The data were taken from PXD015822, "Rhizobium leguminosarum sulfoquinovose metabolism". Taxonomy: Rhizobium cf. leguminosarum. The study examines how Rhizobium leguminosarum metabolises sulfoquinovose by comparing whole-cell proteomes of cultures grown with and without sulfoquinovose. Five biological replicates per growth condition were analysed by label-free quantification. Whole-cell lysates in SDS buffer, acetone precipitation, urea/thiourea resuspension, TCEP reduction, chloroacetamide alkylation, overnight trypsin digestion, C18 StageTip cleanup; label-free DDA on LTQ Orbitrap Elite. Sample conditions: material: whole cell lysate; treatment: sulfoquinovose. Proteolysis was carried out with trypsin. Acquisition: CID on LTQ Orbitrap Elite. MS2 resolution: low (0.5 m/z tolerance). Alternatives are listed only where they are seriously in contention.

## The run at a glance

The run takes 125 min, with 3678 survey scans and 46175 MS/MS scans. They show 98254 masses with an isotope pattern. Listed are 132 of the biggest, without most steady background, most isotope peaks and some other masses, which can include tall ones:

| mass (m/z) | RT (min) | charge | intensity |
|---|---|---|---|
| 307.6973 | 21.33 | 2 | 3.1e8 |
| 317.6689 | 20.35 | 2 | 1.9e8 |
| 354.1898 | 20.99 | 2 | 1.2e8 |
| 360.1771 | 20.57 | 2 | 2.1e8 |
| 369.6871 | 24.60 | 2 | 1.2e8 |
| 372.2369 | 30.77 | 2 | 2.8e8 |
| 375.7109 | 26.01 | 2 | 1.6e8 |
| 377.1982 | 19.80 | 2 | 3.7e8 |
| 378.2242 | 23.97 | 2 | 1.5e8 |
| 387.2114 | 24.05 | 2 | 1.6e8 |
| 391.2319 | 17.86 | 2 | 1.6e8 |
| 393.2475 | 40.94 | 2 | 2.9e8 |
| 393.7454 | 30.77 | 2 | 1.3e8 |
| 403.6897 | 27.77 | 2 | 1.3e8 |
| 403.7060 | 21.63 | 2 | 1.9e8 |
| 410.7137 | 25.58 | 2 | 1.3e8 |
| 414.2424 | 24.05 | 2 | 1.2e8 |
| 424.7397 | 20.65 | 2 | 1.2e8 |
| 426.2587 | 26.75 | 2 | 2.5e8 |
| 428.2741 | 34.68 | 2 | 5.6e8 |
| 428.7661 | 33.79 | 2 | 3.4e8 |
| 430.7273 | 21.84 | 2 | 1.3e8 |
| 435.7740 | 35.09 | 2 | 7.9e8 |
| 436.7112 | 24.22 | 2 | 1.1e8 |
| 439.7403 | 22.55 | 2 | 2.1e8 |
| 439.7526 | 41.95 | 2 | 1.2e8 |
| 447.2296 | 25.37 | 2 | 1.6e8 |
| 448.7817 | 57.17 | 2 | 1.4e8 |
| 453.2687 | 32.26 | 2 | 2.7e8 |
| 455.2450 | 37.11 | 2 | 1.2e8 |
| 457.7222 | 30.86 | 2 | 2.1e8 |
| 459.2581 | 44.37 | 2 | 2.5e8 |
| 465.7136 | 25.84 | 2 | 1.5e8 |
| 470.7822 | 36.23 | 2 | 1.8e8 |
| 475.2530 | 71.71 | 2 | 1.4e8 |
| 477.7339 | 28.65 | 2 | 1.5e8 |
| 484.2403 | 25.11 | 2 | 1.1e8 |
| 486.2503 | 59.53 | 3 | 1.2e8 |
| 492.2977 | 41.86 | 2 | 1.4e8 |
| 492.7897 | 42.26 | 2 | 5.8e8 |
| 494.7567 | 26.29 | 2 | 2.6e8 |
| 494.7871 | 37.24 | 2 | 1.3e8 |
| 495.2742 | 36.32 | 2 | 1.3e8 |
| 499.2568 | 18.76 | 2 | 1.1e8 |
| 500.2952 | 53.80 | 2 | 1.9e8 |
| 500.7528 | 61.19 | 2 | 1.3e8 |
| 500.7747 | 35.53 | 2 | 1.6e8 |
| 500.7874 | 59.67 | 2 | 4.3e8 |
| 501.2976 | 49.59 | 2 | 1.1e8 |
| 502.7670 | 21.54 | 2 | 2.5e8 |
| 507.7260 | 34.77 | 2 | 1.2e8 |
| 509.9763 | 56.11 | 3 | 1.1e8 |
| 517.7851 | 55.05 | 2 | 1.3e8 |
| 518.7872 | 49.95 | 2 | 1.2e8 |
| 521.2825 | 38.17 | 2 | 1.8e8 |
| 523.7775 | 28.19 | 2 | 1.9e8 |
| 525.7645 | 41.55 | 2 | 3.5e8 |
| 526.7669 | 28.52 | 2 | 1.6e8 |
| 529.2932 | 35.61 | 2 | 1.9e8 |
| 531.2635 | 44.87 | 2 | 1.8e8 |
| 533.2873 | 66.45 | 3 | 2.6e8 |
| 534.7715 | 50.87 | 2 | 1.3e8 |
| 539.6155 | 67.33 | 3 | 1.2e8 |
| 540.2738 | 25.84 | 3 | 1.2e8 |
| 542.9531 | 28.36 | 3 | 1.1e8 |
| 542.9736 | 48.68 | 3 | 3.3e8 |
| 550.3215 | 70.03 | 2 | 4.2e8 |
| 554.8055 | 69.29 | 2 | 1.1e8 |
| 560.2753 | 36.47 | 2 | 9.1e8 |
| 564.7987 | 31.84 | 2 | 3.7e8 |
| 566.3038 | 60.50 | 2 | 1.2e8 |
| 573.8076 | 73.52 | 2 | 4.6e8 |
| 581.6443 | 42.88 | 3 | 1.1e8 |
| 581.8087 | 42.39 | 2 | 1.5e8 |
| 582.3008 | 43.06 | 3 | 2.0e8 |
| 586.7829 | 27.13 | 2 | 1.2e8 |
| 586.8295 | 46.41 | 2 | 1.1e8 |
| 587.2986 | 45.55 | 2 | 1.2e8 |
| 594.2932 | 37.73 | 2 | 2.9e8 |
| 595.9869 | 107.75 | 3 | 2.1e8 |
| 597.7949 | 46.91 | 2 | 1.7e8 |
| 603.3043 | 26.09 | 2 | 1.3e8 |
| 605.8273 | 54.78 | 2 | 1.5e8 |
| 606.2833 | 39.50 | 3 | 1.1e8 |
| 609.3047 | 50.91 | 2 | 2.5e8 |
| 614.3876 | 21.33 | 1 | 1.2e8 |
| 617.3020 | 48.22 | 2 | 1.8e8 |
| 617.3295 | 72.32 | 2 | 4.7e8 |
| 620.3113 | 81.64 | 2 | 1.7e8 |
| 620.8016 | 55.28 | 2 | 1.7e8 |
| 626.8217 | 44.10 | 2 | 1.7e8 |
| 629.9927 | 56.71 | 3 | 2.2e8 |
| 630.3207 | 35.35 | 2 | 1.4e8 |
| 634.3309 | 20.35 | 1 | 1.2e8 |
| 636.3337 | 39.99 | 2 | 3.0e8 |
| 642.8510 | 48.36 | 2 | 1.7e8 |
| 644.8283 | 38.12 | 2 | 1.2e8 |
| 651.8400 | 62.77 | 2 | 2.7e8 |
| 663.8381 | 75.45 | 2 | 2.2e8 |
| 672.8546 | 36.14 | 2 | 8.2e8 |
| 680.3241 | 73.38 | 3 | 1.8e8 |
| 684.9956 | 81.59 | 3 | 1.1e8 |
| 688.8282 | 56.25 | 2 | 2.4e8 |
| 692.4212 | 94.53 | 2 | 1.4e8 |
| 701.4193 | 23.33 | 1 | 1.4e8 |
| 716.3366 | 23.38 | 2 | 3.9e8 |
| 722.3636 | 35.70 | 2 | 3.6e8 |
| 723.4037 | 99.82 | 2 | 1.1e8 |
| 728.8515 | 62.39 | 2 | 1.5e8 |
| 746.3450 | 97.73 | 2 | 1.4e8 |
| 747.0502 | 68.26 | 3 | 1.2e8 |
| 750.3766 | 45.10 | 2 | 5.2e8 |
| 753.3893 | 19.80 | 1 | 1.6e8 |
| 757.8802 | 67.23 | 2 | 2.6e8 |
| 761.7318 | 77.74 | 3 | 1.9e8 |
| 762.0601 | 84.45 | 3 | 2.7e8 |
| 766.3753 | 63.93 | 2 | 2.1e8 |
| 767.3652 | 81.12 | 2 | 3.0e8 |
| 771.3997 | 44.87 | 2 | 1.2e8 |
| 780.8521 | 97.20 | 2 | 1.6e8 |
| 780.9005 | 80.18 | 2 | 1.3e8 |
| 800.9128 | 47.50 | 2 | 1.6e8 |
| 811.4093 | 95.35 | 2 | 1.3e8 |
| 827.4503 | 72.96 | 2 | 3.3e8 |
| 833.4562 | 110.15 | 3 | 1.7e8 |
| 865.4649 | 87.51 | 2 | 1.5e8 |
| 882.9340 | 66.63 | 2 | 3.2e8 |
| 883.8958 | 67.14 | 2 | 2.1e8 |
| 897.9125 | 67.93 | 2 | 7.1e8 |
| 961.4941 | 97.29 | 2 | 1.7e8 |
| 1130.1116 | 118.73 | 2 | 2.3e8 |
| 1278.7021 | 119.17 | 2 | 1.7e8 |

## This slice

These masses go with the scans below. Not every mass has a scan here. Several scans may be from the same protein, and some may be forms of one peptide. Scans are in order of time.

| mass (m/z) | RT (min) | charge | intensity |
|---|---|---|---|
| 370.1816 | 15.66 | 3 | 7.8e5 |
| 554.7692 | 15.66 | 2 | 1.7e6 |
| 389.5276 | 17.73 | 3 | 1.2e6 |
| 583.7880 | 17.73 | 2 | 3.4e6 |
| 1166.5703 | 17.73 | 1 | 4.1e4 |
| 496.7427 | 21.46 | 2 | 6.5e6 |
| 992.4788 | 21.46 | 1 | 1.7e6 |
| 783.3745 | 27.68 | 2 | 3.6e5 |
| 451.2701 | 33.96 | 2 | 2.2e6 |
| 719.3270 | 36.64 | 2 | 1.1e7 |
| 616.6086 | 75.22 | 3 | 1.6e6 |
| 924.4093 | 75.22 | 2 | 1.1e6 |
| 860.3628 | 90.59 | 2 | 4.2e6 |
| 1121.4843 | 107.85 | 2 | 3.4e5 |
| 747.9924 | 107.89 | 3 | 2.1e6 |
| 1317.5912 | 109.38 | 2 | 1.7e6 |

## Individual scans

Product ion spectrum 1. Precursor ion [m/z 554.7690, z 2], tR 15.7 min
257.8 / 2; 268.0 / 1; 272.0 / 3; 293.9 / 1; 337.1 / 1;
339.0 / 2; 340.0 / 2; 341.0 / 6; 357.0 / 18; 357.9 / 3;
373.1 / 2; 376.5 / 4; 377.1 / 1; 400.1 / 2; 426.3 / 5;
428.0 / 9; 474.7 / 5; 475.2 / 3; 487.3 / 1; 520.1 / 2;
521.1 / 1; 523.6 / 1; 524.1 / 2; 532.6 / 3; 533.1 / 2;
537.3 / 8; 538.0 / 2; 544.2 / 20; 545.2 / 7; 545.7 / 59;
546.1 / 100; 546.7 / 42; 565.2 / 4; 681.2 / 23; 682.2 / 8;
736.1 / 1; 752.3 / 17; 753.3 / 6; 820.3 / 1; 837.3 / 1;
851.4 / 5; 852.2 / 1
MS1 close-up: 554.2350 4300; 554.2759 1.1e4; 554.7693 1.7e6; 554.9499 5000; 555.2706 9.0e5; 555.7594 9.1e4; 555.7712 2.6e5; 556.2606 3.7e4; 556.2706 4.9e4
Hits:
1. C(cam)PVAHGNTPR (confidence 0.99)
Source protein: a variant or close relative of Catalase-peroxidase (katG, A0A7Y2R565, Rhizobium laguerreae)
Fragment annotation:
| m/z | ion |
|---|---|
| 272.0 | y2 |
| 340.0 | b3-NH3 |
| 341.0 | y6^2+ |
| 357.0 | b3 |
| 357.9 | b3 isotope |
| 373.1 | y3 |
| 376.5 | y7^2+ |
| 400.1 | a4 |
| 426.3 | y8^2+ |
| 428.0 | b4 |
| 474.7 | y9^2+ |
| 544.2 | y5 |
| 545.2 | y5 isotope |
| 546.1 | precursor-H2O^2+ |
| 565.2 | b5 |
| 681.2 | y6 |
| 682.2 | y6 isotope |
| 752.3 | y7 |
| 753.3 | y7 isotope |
| 837.3 | b8 |
| 851.4 | y8 |
| 852.2 | y8 isotope |

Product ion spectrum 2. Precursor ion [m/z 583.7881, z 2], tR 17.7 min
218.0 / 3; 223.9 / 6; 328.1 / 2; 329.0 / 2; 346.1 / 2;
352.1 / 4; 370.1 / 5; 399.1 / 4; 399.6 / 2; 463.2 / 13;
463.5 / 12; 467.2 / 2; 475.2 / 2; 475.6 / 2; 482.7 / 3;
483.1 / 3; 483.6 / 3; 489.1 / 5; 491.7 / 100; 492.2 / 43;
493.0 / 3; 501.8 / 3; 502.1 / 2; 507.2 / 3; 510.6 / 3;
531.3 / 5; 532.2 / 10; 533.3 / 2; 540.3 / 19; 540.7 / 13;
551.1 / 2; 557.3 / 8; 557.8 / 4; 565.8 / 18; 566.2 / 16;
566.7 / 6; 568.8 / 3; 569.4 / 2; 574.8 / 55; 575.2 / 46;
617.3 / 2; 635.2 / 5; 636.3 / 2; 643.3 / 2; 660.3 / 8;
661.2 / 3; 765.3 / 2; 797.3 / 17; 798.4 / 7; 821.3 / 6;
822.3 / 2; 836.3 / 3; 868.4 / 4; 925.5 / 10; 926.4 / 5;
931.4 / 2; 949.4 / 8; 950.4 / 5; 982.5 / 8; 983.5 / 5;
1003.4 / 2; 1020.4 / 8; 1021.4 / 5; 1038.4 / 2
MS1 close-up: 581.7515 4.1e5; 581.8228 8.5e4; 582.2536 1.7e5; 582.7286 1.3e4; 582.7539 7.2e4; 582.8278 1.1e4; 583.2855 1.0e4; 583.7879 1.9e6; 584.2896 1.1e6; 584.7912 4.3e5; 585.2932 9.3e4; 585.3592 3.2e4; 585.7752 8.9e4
Hits:
1. SPGGAHQWQAK (confidence 0.99)
Source protein: Catalase-peroxidase (katG, A0A7Y2R565, Rhizobium laguerreae)
Fragment annotation:
| m/z | ion |
|---|---|
| 218.0 | y2 |
| 346.1 | y3 |
| 352.1 | b5-H2O |
| 370.1 | b5 |
| 399.1 | y6^2+ |
| 463.2 | y8^2+ |
| 489.1 | b6-H2O |
| 491.7 | y9^2+ |
| 507.2 | b6 |
| 532.2 | y4 |
| 533.3 | y4 isotope |
| 540.3 | y10^2+ |
| 574.8 | precursor-H2O^2+ |
| 635.2 | b7 |
| 636.3 | b7 isotope |
| 660.3 | y5 |
| 661.2 | y5 isotope |
| 797.3 | y6 |
| 798.4 | y6 isotope |
| 821.3 | b8 |
| 822.3 | b8 isotope |
| 868.4 | y7 |
| 925.5 | y8 |
| 926.4 | y8 isotope |
| 931.4 | b9-H2O |
| 949.4 | b9 |
| 950.4 | b9 isotope |
| 982.5 | y9 |
| 983.5 | y9 isotope |
| 1003.4 | b10-NH3 |
| 1020.4 | b10 |
| 1021.4 | b10 isotope |

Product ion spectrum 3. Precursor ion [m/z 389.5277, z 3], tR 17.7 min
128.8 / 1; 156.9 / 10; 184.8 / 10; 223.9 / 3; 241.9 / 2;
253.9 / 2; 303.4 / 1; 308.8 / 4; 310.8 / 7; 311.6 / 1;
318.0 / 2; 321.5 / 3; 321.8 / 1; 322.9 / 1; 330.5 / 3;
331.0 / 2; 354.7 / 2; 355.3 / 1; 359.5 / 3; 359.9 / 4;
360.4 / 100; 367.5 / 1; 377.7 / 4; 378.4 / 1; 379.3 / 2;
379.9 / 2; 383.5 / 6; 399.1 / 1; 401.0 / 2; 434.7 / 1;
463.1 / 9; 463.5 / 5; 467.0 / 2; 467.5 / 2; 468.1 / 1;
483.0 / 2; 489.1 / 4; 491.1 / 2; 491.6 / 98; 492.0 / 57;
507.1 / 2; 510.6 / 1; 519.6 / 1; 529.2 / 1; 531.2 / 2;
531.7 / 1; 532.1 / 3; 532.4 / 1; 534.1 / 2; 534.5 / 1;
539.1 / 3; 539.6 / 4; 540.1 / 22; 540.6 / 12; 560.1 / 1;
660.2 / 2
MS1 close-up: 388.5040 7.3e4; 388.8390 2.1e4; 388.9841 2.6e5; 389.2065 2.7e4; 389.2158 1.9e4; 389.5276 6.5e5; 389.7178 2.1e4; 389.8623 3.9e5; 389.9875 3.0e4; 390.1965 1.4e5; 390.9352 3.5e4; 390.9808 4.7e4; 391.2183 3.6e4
The same neutral mass as scan 2, in a different charge state and at about the same time. Recurring here: scan 2's y4, y5, y8^2+, y9^2+ and y10^2+.
Hits:
1. SPGGAHQWQAK (confidence 0.99)
Source protein: Catalase-peroxidase (katG, A0A7Y2R565, Rhizobium laguerreae)
Fragment annotation:
| m/z | ion |
|---|---|
| 156.9 | a2 |
| 184.8 | b2 |
| 223.9 | b3-H2O |
| 253.9 | b6^2+ |
| 330.5 | y5^2+ |
| 360.4 | y10^3+ |
| 383.5 | precursor-H2O^3+ |
| 463.1 | y8^2+ |
| 489.1 | b6-H2O |
| 491.6 | y9^2+ |
| 532.1 | y4 |
| 540.1 | y10^2+ |
| 660.2 | y5 |

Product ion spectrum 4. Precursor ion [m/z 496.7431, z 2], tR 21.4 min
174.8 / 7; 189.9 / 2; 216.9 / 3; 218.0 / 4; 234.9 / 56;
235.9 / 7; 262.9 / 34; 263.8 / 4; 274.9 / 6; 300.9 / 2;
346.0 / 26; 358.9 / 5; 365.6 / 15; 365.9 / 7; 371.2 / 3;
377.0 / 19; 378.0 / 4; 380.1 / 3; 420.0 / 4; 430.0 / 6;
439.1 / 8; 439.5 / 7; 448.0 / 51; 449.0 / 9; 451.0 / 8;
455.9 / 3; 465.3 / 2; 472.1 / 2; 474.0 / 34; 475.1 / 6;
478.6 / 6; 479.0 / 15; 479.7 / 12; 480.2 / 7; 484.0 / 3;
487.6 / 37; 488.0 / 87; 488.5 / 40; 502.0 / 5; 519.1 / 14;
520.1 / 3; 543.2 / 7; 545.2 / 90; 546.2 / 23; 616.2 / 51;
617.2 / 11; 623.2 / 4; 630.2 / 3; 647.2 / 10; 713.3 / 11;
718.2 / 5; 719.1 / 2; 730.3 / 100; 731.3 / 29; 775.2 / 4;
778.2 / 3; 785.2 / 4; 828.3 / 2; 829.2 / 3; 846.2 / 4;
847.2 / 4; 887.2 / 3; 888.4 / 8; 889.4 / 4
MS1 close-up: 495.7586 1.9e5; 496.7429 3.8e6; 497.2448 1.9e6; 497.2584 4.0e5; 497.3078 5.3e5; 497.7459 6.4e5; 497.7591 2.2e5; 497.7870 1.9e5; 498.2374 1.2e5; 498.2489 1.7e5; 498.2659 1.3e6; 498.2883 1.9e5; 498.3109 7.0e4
Hits:
1. DFNAAQAGAK (confidence 0.99)
Source protein: a variant or close relative of Catalase-peroxidase (katG, A0A7Y2R565, Rhizobium laguerreae)
Fragment annotation:
| m/z | ion |
|---|---|
| 218.0 | y2 |
| 234.9 | a2 |
| 262.9 | b2 |
| 346.0 | y4 |
| 358.9 | b3-H2O |
| 365.6 | y8^2+ |
| 377.0 | b3 |
| 378.0 | b3 isotope |
| 420.0 | a4 |
| 430.0 | b4-H2O |
| 439.1 | y9^2+ |
| 448.0 | b4 |
| 449.0 | b4 isotope |
| 474.0 | y5 |
| 475.1 | y5 isotope |
| 488.0 | precursor-H2O^2+ |
| 488.5 | precursor-NH3^2+ |
| 502.0 | b5-NH3 |
| 519.1 | b5 |
| 520.1 | b5 isotope |
| 545.2 | y6 |
| 546.2 | y6 isotope |
| 616.2 | y7 |
| 617.2 | y7 isotope |
| 630.2 | b6-NH3 |
| 647.2 | b6 |
| 713.3 | y8-NH3 |
| 718.2 | b7 |
| 719.1 | b7 isotope |
| 730.3 | y8 |
| 731.3 | y8 isotope |
| 775.2 | b8 |
| 829.2 | b9-NH3 |
| 846.2 | b9 |

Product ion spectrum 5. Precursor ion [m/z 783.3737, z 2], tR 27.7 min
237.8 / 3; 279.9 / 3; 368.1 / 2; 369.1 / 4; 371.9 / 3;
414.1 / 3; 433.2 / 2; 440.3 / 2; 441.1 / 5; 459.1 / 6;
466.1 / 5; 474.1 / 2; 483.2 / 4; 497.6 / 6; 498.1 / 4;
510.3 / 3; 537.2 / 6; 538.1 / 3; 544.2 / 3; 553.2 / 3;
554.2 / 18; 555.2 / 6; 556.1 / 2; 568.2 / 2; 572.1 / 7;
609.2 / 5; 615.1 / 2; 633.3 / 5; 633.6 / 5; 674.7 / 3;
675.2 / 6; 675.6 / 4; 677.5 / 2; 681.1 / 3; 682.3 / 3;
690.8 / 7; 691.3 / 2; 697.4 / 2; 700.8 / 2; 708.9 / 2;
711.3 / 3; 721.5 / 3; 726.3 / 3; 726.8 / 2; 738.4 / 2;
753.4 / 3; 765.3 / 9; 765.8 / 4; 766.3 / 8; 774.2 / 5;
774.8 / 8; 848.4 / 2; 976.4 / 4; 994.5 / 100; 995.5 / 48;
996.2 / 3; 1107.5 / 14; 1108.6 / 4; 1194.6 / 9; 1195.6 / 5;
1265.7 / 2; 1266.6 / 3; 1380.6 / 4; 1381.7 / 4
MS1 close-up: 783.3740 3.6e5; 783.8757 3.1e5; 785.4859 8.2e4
Hits:
1. NADASIPDAYDASKK (confidence 0.99)
Source protein: Catalase-peroxidase (katG, A0A7Y2R565, Rhizobium laguerreae)
Fragment annotation:
| m/z | ion |
|---|---|
| 371.9 | b4 |
| 433.2 | y4 |
| 441.1 | b5-H2O |
| 459.1 | b5 |
| 544.2 | a6 |
| 554.2 | b6-H2O or y10^2+ |
| 572.1 | b6 |
| 633.3 | y12^2+ |
| 711.3 | y6 |
| 765.3 | y7-NH3 |
| 976.4 | y9-H2O |
| 994.5 | y9 |
| 995.5 | y9 isotope |
| 1107.5 | y10 |
| 1108.6 | y10 isotope |
| 1194.6 | y11 |
| 1195.6 | y11 isotope |
| 1380.6 | y13 |
| 1381.7 | y13 isotope |

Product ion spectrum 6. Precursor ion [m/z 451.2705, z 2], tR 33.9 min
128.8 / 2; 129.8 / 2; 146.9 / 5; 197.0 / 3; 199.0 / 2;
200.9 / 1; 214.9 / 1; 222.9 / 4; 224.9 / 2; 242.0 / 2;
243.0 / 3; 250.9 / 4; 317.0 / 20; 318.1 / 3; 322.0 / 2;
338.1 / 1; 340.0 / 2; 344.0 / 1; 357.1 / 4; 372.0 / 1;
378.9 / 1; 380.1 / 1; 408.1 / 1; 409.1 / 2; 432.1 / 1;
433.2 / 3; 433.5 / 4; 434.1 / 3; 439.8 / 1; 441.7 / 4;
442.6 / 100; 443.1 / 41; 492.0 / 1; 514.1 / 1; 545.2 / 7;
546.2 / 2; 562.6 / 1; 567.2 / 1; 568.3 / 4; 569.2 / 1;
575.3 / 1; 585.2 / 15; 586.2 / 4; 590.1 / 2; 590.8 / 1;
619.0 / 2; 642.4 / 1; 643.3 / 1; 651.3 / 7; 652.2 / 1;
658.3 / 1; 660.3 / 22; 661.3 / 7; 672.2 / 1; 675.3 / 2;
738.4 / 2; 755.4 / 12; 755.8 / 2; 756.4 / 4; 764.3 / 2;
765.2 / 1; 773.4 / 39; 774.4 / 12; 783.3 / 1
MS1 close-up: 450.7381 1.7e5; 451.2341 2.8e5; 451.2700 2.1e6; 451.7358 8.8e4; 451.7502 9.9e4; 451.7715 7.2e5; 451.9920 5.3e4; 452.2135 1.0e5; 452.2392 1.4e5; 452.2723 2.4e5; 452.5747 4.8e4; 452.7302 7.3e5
Hits:
1. KLDLDGLK (confidence 0.98)
Source protein: Catalase-peroxidase (katG, A0A7Y2R565, Rhizobium laguerreae)
Fragment annotation:
| m/z | ion |
|---|---|
| 146.9 | y1 |
| 243.0 | y2-NH3 |
| 317.0 | y3 |
| 357.1 | b3 |
| 442.6 | precursor-H2O^2+ |
| 443.1 | precursor-NH3^2+ |
| 545.2 | y5 |
| 546.2 | y5 isotope |
| 568.3 | b5-NH3 |
| 569.2 | b5-NH3 isotope |
| 585.2 | b5 |
| 586.2 | b5 isotope |
| 660.3 | y6 |
| 661.3 | y6 isotope |
| 755.4 | b7 |
| 773.4 | y7 |
| 774.4 | y7 isotope |

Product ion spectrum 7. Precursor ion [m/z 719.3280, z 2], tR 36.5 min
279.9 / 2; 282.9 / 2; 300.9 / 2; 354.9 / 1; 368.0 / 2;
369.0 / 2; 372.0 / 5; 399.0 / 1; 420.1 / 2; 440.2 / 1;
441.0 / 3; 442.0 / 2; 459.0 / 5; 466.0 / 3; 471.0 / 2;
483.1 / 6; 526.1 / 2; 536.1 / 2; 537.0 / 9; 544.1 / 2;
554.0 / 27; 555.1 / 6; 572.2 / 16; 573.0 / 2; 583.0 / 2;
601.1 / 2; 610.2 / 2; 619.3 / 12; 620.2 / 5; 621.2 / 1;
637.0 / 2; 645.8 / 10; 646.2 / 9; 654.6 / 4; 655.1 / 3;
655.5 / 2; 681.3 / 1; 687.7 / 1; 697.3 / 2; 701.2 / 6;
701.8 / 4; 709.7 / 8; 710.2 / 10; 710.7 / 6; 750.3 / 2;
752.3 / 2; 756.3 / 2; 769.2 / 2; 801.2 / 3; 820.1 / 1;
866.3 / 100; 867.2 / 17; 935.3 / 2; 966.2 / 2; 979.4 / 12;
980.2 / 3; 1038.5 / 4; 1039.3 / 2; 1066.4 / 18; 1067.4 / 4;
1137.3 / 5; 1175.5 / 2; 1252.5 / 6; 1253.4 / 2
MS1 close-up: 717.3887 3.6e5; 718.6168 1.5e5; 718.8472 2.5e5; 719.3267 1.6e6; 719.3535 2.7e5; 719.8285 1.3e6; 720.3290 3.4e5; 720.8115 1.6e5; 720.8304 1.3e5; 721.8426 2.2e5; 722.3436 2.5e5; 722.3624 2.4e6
Compared with scan 5, this peptide measures about 128.09 Da lighter. The peaks in common include that scan's b4, b5 and b6. Shifted by that mass: that scan's y9 to 866.3 (y8 here), y10 to 979.4 (y9 here), y11 to 1066.4 (y10 here), y13 to 1252.5 (y12 here).
Hits:
1. NADASIPDAYDASK (confidence 0.99)
Source protein: Catalase-peroxidase (katG, A0A7Y2R565, Rhizobium laguerreae)
Fragment annotation:
| m/z | ion |
|---|---|
| 300.9 | b3 |
| 372.0 | b4 |
| 420.1 | y4 |
| 441.0 | b5-H2O |
| 459.0 | b5 |
| 554.0 | b6-H2O |
| 572.2 | b6 |
| 573.0 | b6 isotope |
| 710.2 | precursor-H2O^2+ |
| 866.3 | y8 |
| 867.2 | y8 isotope |
| 979.4 | y9 |
| 980.2 | y9 isotope |
| 1066.4 | y10 |
| 1067.4 | y10 isotope |
| 1137.3 | y11 |
| 1252.5 | y12 |
| 1253.4 | y12 isotope |

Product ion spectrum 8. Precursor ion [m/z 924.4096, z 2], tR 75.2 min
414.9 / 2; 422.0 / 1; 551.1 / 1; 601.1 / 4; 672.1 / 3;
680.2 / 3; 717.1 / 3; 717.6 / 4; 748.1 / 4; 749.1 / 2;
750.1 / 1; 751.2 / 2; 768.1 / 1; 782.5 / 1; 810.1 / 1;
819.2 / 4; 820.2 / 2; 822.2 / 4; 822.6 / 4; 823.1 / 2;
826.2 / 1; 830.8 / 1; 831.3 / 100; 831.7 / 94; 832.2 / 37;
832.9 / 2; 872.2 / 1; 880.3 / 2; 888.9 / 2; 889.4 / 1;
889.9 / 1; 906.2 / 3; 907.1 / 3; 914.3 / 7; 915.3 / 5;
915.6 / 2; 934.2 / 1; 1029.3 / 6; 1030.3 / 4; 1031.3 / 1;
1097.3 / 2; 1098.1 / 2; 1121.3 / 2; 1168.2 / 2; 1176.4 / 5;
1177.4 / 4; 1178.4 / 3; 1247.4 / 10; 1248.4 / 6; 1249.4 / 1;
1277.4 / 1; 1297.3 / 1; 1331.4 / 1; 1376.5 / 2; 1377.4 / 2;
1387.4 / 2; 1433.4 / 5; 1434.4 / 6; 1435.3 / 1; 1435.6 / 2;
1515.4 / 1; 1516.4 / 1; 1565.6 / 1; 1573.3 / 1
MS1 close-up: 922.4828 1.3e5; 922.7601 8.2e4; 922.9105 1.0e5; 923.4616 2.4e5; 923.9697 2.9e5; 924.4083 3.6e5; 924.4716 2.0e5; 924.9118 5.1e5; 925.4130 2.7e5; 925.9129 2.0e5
Hits:
1. ADPMGEAFDYAEEFKK (confidence 0.99)
Source protein: a variant or close relative of Catalase-peroxidase (katG, A0A7Y2R565, Rhizobium laguerreae)
Fragment annotation:
| m/z | ion |
|---|---|
| 601.1 | b6 |
| 672.1 | b7 |
| 680.2 | y5 |
| 717.1 | y12^2+ |
| 819.2 | b8 |
| 820.2 | b8 isotope |
| 822.2 | y14-H2O^2+ |
| 831.3 | y14^2+ |
| 906.2 | a9 |
| 914.3 | y7 |
| 1029.3 | y8 |
| 1030.3 | y8 isotope |
| 1097.3 | b10 |
| 1176.4 | y9 |
| 1177.4 | y9 isotope |
| 1247.4 | y10 |
| 1248.4 | y10 isotope |
| 1433.4 | y12 |
| 1434.4 | y12 isotope |

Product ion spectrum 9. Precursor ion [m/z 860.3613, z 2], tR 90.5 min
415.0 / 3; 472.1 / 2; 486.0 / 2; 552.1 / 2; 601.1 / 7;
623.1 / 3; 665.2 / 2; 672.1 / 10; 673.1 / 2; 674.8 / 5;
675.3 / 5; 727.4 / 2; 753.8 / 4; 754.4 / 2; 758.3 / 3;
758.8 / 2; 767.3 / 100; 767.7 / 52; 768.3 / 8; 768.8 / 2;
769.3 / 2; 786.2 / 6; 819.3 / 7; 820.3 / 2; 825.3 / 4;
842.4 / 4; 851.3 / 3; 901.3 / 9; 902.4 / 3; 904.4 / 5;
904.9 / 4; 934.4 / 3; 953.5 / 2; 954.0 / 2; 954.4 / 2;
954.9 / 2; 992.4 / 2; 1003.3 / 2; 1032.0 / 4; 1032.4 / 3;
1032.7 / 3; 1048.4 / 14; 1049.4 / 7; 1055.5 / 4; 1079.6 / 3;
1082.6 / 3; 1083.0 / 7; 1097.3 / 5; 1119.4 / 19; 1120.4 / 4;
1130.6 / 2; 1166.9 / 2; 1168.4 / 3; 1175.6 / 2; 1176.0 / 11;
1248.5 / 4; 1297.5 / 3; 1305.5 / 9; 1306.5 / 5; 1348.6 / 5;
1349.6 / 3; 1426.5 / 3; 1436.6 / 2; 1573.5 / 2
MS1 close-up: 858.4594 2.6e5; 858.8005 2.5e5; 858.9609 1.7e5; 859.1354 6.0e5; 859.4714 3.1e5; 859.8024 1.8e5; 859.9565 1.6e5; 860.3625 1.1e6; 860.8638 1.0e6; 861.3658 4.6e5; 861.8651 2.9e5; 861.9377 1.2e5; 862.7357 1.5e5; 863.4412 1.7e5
Against scan 8, the neutral mass is about 128.10 Da lighter. Shared peaks include scan 8's b6, b7, b8 and b10. Shifted by that mass: scan 8's y5 to 552.1 (y4 here), y7 to 786.2 (y6 here), y8 to 901.3 (y7 here), y9 to 1048.4 (y8 here), y10 to 1119.4 (y9 here).
Hits:
1. ADPMGEAFDYAEEFK (confidence 0.99)
Source protein: a variant or close relative of Catalase-peroxidase (katG, A0A7Y2R565, Rhizobium laguerreae)
Fragment annotation:
| m/z | ion |
|---|---|
| 415.0 | b4 |
| 472.1 | b5 |
| 552.1 | y4 |
| 601.1 | b6 |
| 623.1 | y5 |
| 672.1 | b7 |
| 673.1 | b7 isotope |
| 767.3 | y13^2+ |
| 786.2 | y6 |
| 819.3 | b8 |
| 820.3 | b8 isotope |
| 851.3 | precursor-H2O^2+ |
| 901.3 | y7 |
| 902.4 | y7 isotope |
| 934.4 | b9 |
| 1048.4 | y8 |
| 1049.4 | y8 isotope |
| 1097.3 | b10 |
| 1119.4 | y9 |
| 1120.4 | y9 isotope |
| 1168.4 | b11 |
| 1248.5 | y10 |
| 1297.5 | b12 |
| 1305.5 | y11 |
| 1306.5 | y11 isotope |
| 1426.5 | b13 |
| 1436.6 | y12 |
| 1573.5 | b14 |

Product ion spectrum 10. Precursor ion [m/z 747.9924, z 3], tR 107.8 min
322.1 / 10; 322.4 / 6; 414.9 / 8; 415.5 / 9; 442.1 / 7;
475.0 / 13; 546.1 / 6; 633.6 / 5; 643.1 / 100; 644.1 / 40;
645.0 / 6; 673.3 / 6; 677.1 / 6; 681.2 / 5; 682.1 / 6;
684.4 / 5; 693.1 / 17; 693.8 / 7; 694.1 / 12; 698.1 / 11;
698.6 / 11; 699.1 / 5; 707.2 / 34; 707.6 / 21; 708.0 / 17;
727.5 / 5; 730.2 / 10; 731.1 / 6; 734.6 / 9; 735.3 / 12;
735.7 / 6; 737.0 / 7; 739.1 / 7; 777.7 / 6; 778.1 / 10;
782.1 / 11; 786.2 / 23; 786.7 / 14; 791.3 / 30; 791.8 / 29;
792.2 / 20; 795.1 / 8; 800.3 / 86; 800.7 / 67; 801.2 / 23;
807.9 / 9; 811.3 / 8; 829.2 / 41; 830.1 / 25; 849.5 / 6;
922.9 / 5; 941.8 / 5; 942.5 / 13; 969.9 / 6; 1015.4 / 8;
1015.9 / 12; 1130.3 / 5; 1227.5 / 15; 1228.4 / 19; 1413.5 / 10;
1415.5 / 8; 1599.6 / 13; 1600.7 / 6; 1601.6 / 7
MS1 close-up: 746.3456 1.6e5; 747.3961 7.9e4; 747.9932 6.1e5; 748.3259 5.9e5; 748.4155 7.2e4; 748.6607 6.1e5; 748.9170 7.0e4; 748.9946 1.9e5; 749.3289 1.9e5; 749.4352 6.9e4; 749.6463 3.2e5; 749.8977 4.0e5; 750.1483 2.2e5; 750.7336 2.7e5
Hits:
1. DLHALMTDSQDWWPADFGH (confidence 0.99)
Source protein: Catalase-peroxidase (katG, A0A7Y2R565, Rhizobium laguerreae)
Fragment annotation:
| m/z | ion |
|---|---|
| 322.1 | y6^2+ |
| 475.0 | y4 |
| 546.1 | y5 |
| 643.1 | y6 |
| 644.1 | y6 isotope |
| 673.3 | y11^2+ |
| 681.2 | b6 |
| 698.1 | b12-H2O^2+ |
| 707.2 | b12^2+ |
| 782.1 | b7 |
| 791.3 | b13-H2O^2+ |
| 800.3 | b13^2+ |
| 811.3 | y7-H2O |
| 829.2 | y7 |
| 830.1 | y7 isotope |
| 941.8 | b16^2+ |
| 1015.9 | b17^2+ |
| 1130.3 | y9 |
| 1227.5 | b11 |
| 1413.5 | b12 |
| 1599.6 | b13 |
| 1600.7 | b13 isotope |

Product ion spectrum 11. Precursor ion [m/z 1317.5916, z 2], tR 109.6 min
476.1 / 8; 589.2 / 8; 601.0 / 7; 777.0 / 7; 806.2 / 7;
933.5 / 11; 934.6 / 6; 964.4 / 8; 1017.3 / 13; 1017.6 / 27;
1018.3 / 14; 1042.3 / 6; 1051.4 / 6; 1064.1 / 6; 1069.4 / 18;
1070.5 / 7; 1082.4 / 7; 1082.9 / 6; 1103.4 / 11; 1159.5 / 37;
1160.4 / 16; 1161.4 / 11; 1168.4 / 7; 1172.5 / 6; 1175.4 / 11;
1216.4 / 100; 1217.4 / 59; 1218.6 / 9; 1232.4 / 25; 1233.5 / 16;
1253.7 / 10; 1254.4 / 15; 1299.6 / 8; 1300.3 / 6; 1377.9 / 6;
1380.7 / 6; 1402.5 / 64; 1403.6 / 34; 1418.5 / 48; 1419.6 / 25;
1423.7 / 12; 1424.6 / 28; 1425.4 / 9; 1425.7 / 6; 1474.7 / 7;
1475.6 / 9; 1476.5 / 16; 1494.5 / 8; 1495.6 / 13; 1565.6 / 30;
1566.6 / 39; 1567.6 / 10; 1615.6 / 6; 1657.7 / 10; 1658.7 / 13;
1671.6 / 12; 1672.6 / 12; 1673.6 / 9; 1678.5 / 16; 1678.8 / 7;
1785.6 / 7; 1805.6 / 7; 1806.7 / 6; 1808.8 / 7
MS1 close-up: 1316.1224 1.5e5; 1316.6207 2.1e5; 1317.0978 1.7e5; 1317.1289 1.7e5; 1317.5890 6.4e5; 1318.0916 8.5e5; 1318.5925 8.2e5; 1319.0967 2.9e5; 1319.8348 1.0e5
Hits:
1. ADVWEPEELYWGPEGTWLGDER (confidence 0.99)
Source protein: Catalase-peroxidase (katG, A0A7Y2R565, Rhizobium laguerreae)
Fragment annotation:
| m/z | ion |
|---|---|
| 476.1 | y4 |
| 589.2 | y5 |
| 933.5 | y8 |
| 934.6 | y8 isotope |
| 1017.6 | y17^2+ |
| 1051.4 | b9-H2O |
| 1069.4 | b9 |
| 1070.5 | b9 isotope |
| 1082.4 | y18^2+ |
| 1159.5 | y10 |
| 1160.4 | y10 isotope |
| 1216.4 | y11 |
| 1217.4 | y11 isotope |
| 1232.4 | b10 |
| 1233.5 | b10 isotope |
| 1402.5 | y12 |
| 1403.6 | y12 isotope |
| 1418.5 | b11 |
| 1419.6 | b11 isotope |
| 1475.6 | b12 |
| 1565.6 | y13 |
| 1678.8 | y14 |

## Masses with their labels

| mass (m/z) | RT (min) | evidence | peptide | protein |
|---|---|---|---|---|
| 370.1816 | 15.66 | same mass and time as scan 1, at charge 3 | C(cam)PVAHGNTPR | a variant or close relative of katG |
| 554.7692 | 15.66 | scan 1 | C(cam)PVAHGNTPR | a variant or close relative of katG |
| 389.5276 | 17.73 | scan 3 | SPGGAHQWQAK | katG |
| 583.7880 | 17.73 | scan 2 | SPGGAHQWQAK | katG |
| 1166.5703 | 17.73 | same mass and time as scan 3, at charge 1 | SPGGAHQWQAK | katG |
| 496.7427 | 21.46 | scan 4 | DFNAAQAGAK | a variant or close relative of katG |
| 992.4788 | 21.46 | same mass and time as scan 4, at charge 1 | DFNAAQAGAK | a variant or close relative of katG |
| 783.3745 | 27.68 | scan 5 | NADASIPDAYDASKK | katG |
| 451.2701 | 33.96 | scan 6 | KLDLDGLK | katG |
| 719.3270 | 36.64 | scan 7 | NADASIPDAYDASK | katG |
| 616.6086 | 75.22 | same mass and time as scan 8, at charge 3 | ADPMGEAFDYAEEFKK | a variant or close relative of katG |
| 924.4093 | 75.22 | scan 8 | ADPMGEAFDYAEEFKK | a variant or close relative of katG |
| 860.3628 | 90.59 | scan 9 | ADPMGEAFDYAEEFK | a variant or close relative of katG |
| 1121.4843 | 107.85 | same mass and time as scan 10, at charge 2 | DLHALMTDSQDWWPADFGH | katG |
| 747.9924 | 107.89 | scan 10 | DLHALMTDSQDWWPADFGH | katG |
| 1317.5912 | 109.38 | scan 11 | ADVWEPEELYWGPEGTWLGDER | katG |

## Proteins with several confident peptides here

- Scans 1, 2, 3, 4, 5, 6, 7, 8, 9, 10 and 11: 10 peptides of Catalase-peroxidase (katG, A0A7Y2R565, Rhizobium laguerreae) or of its close relatives.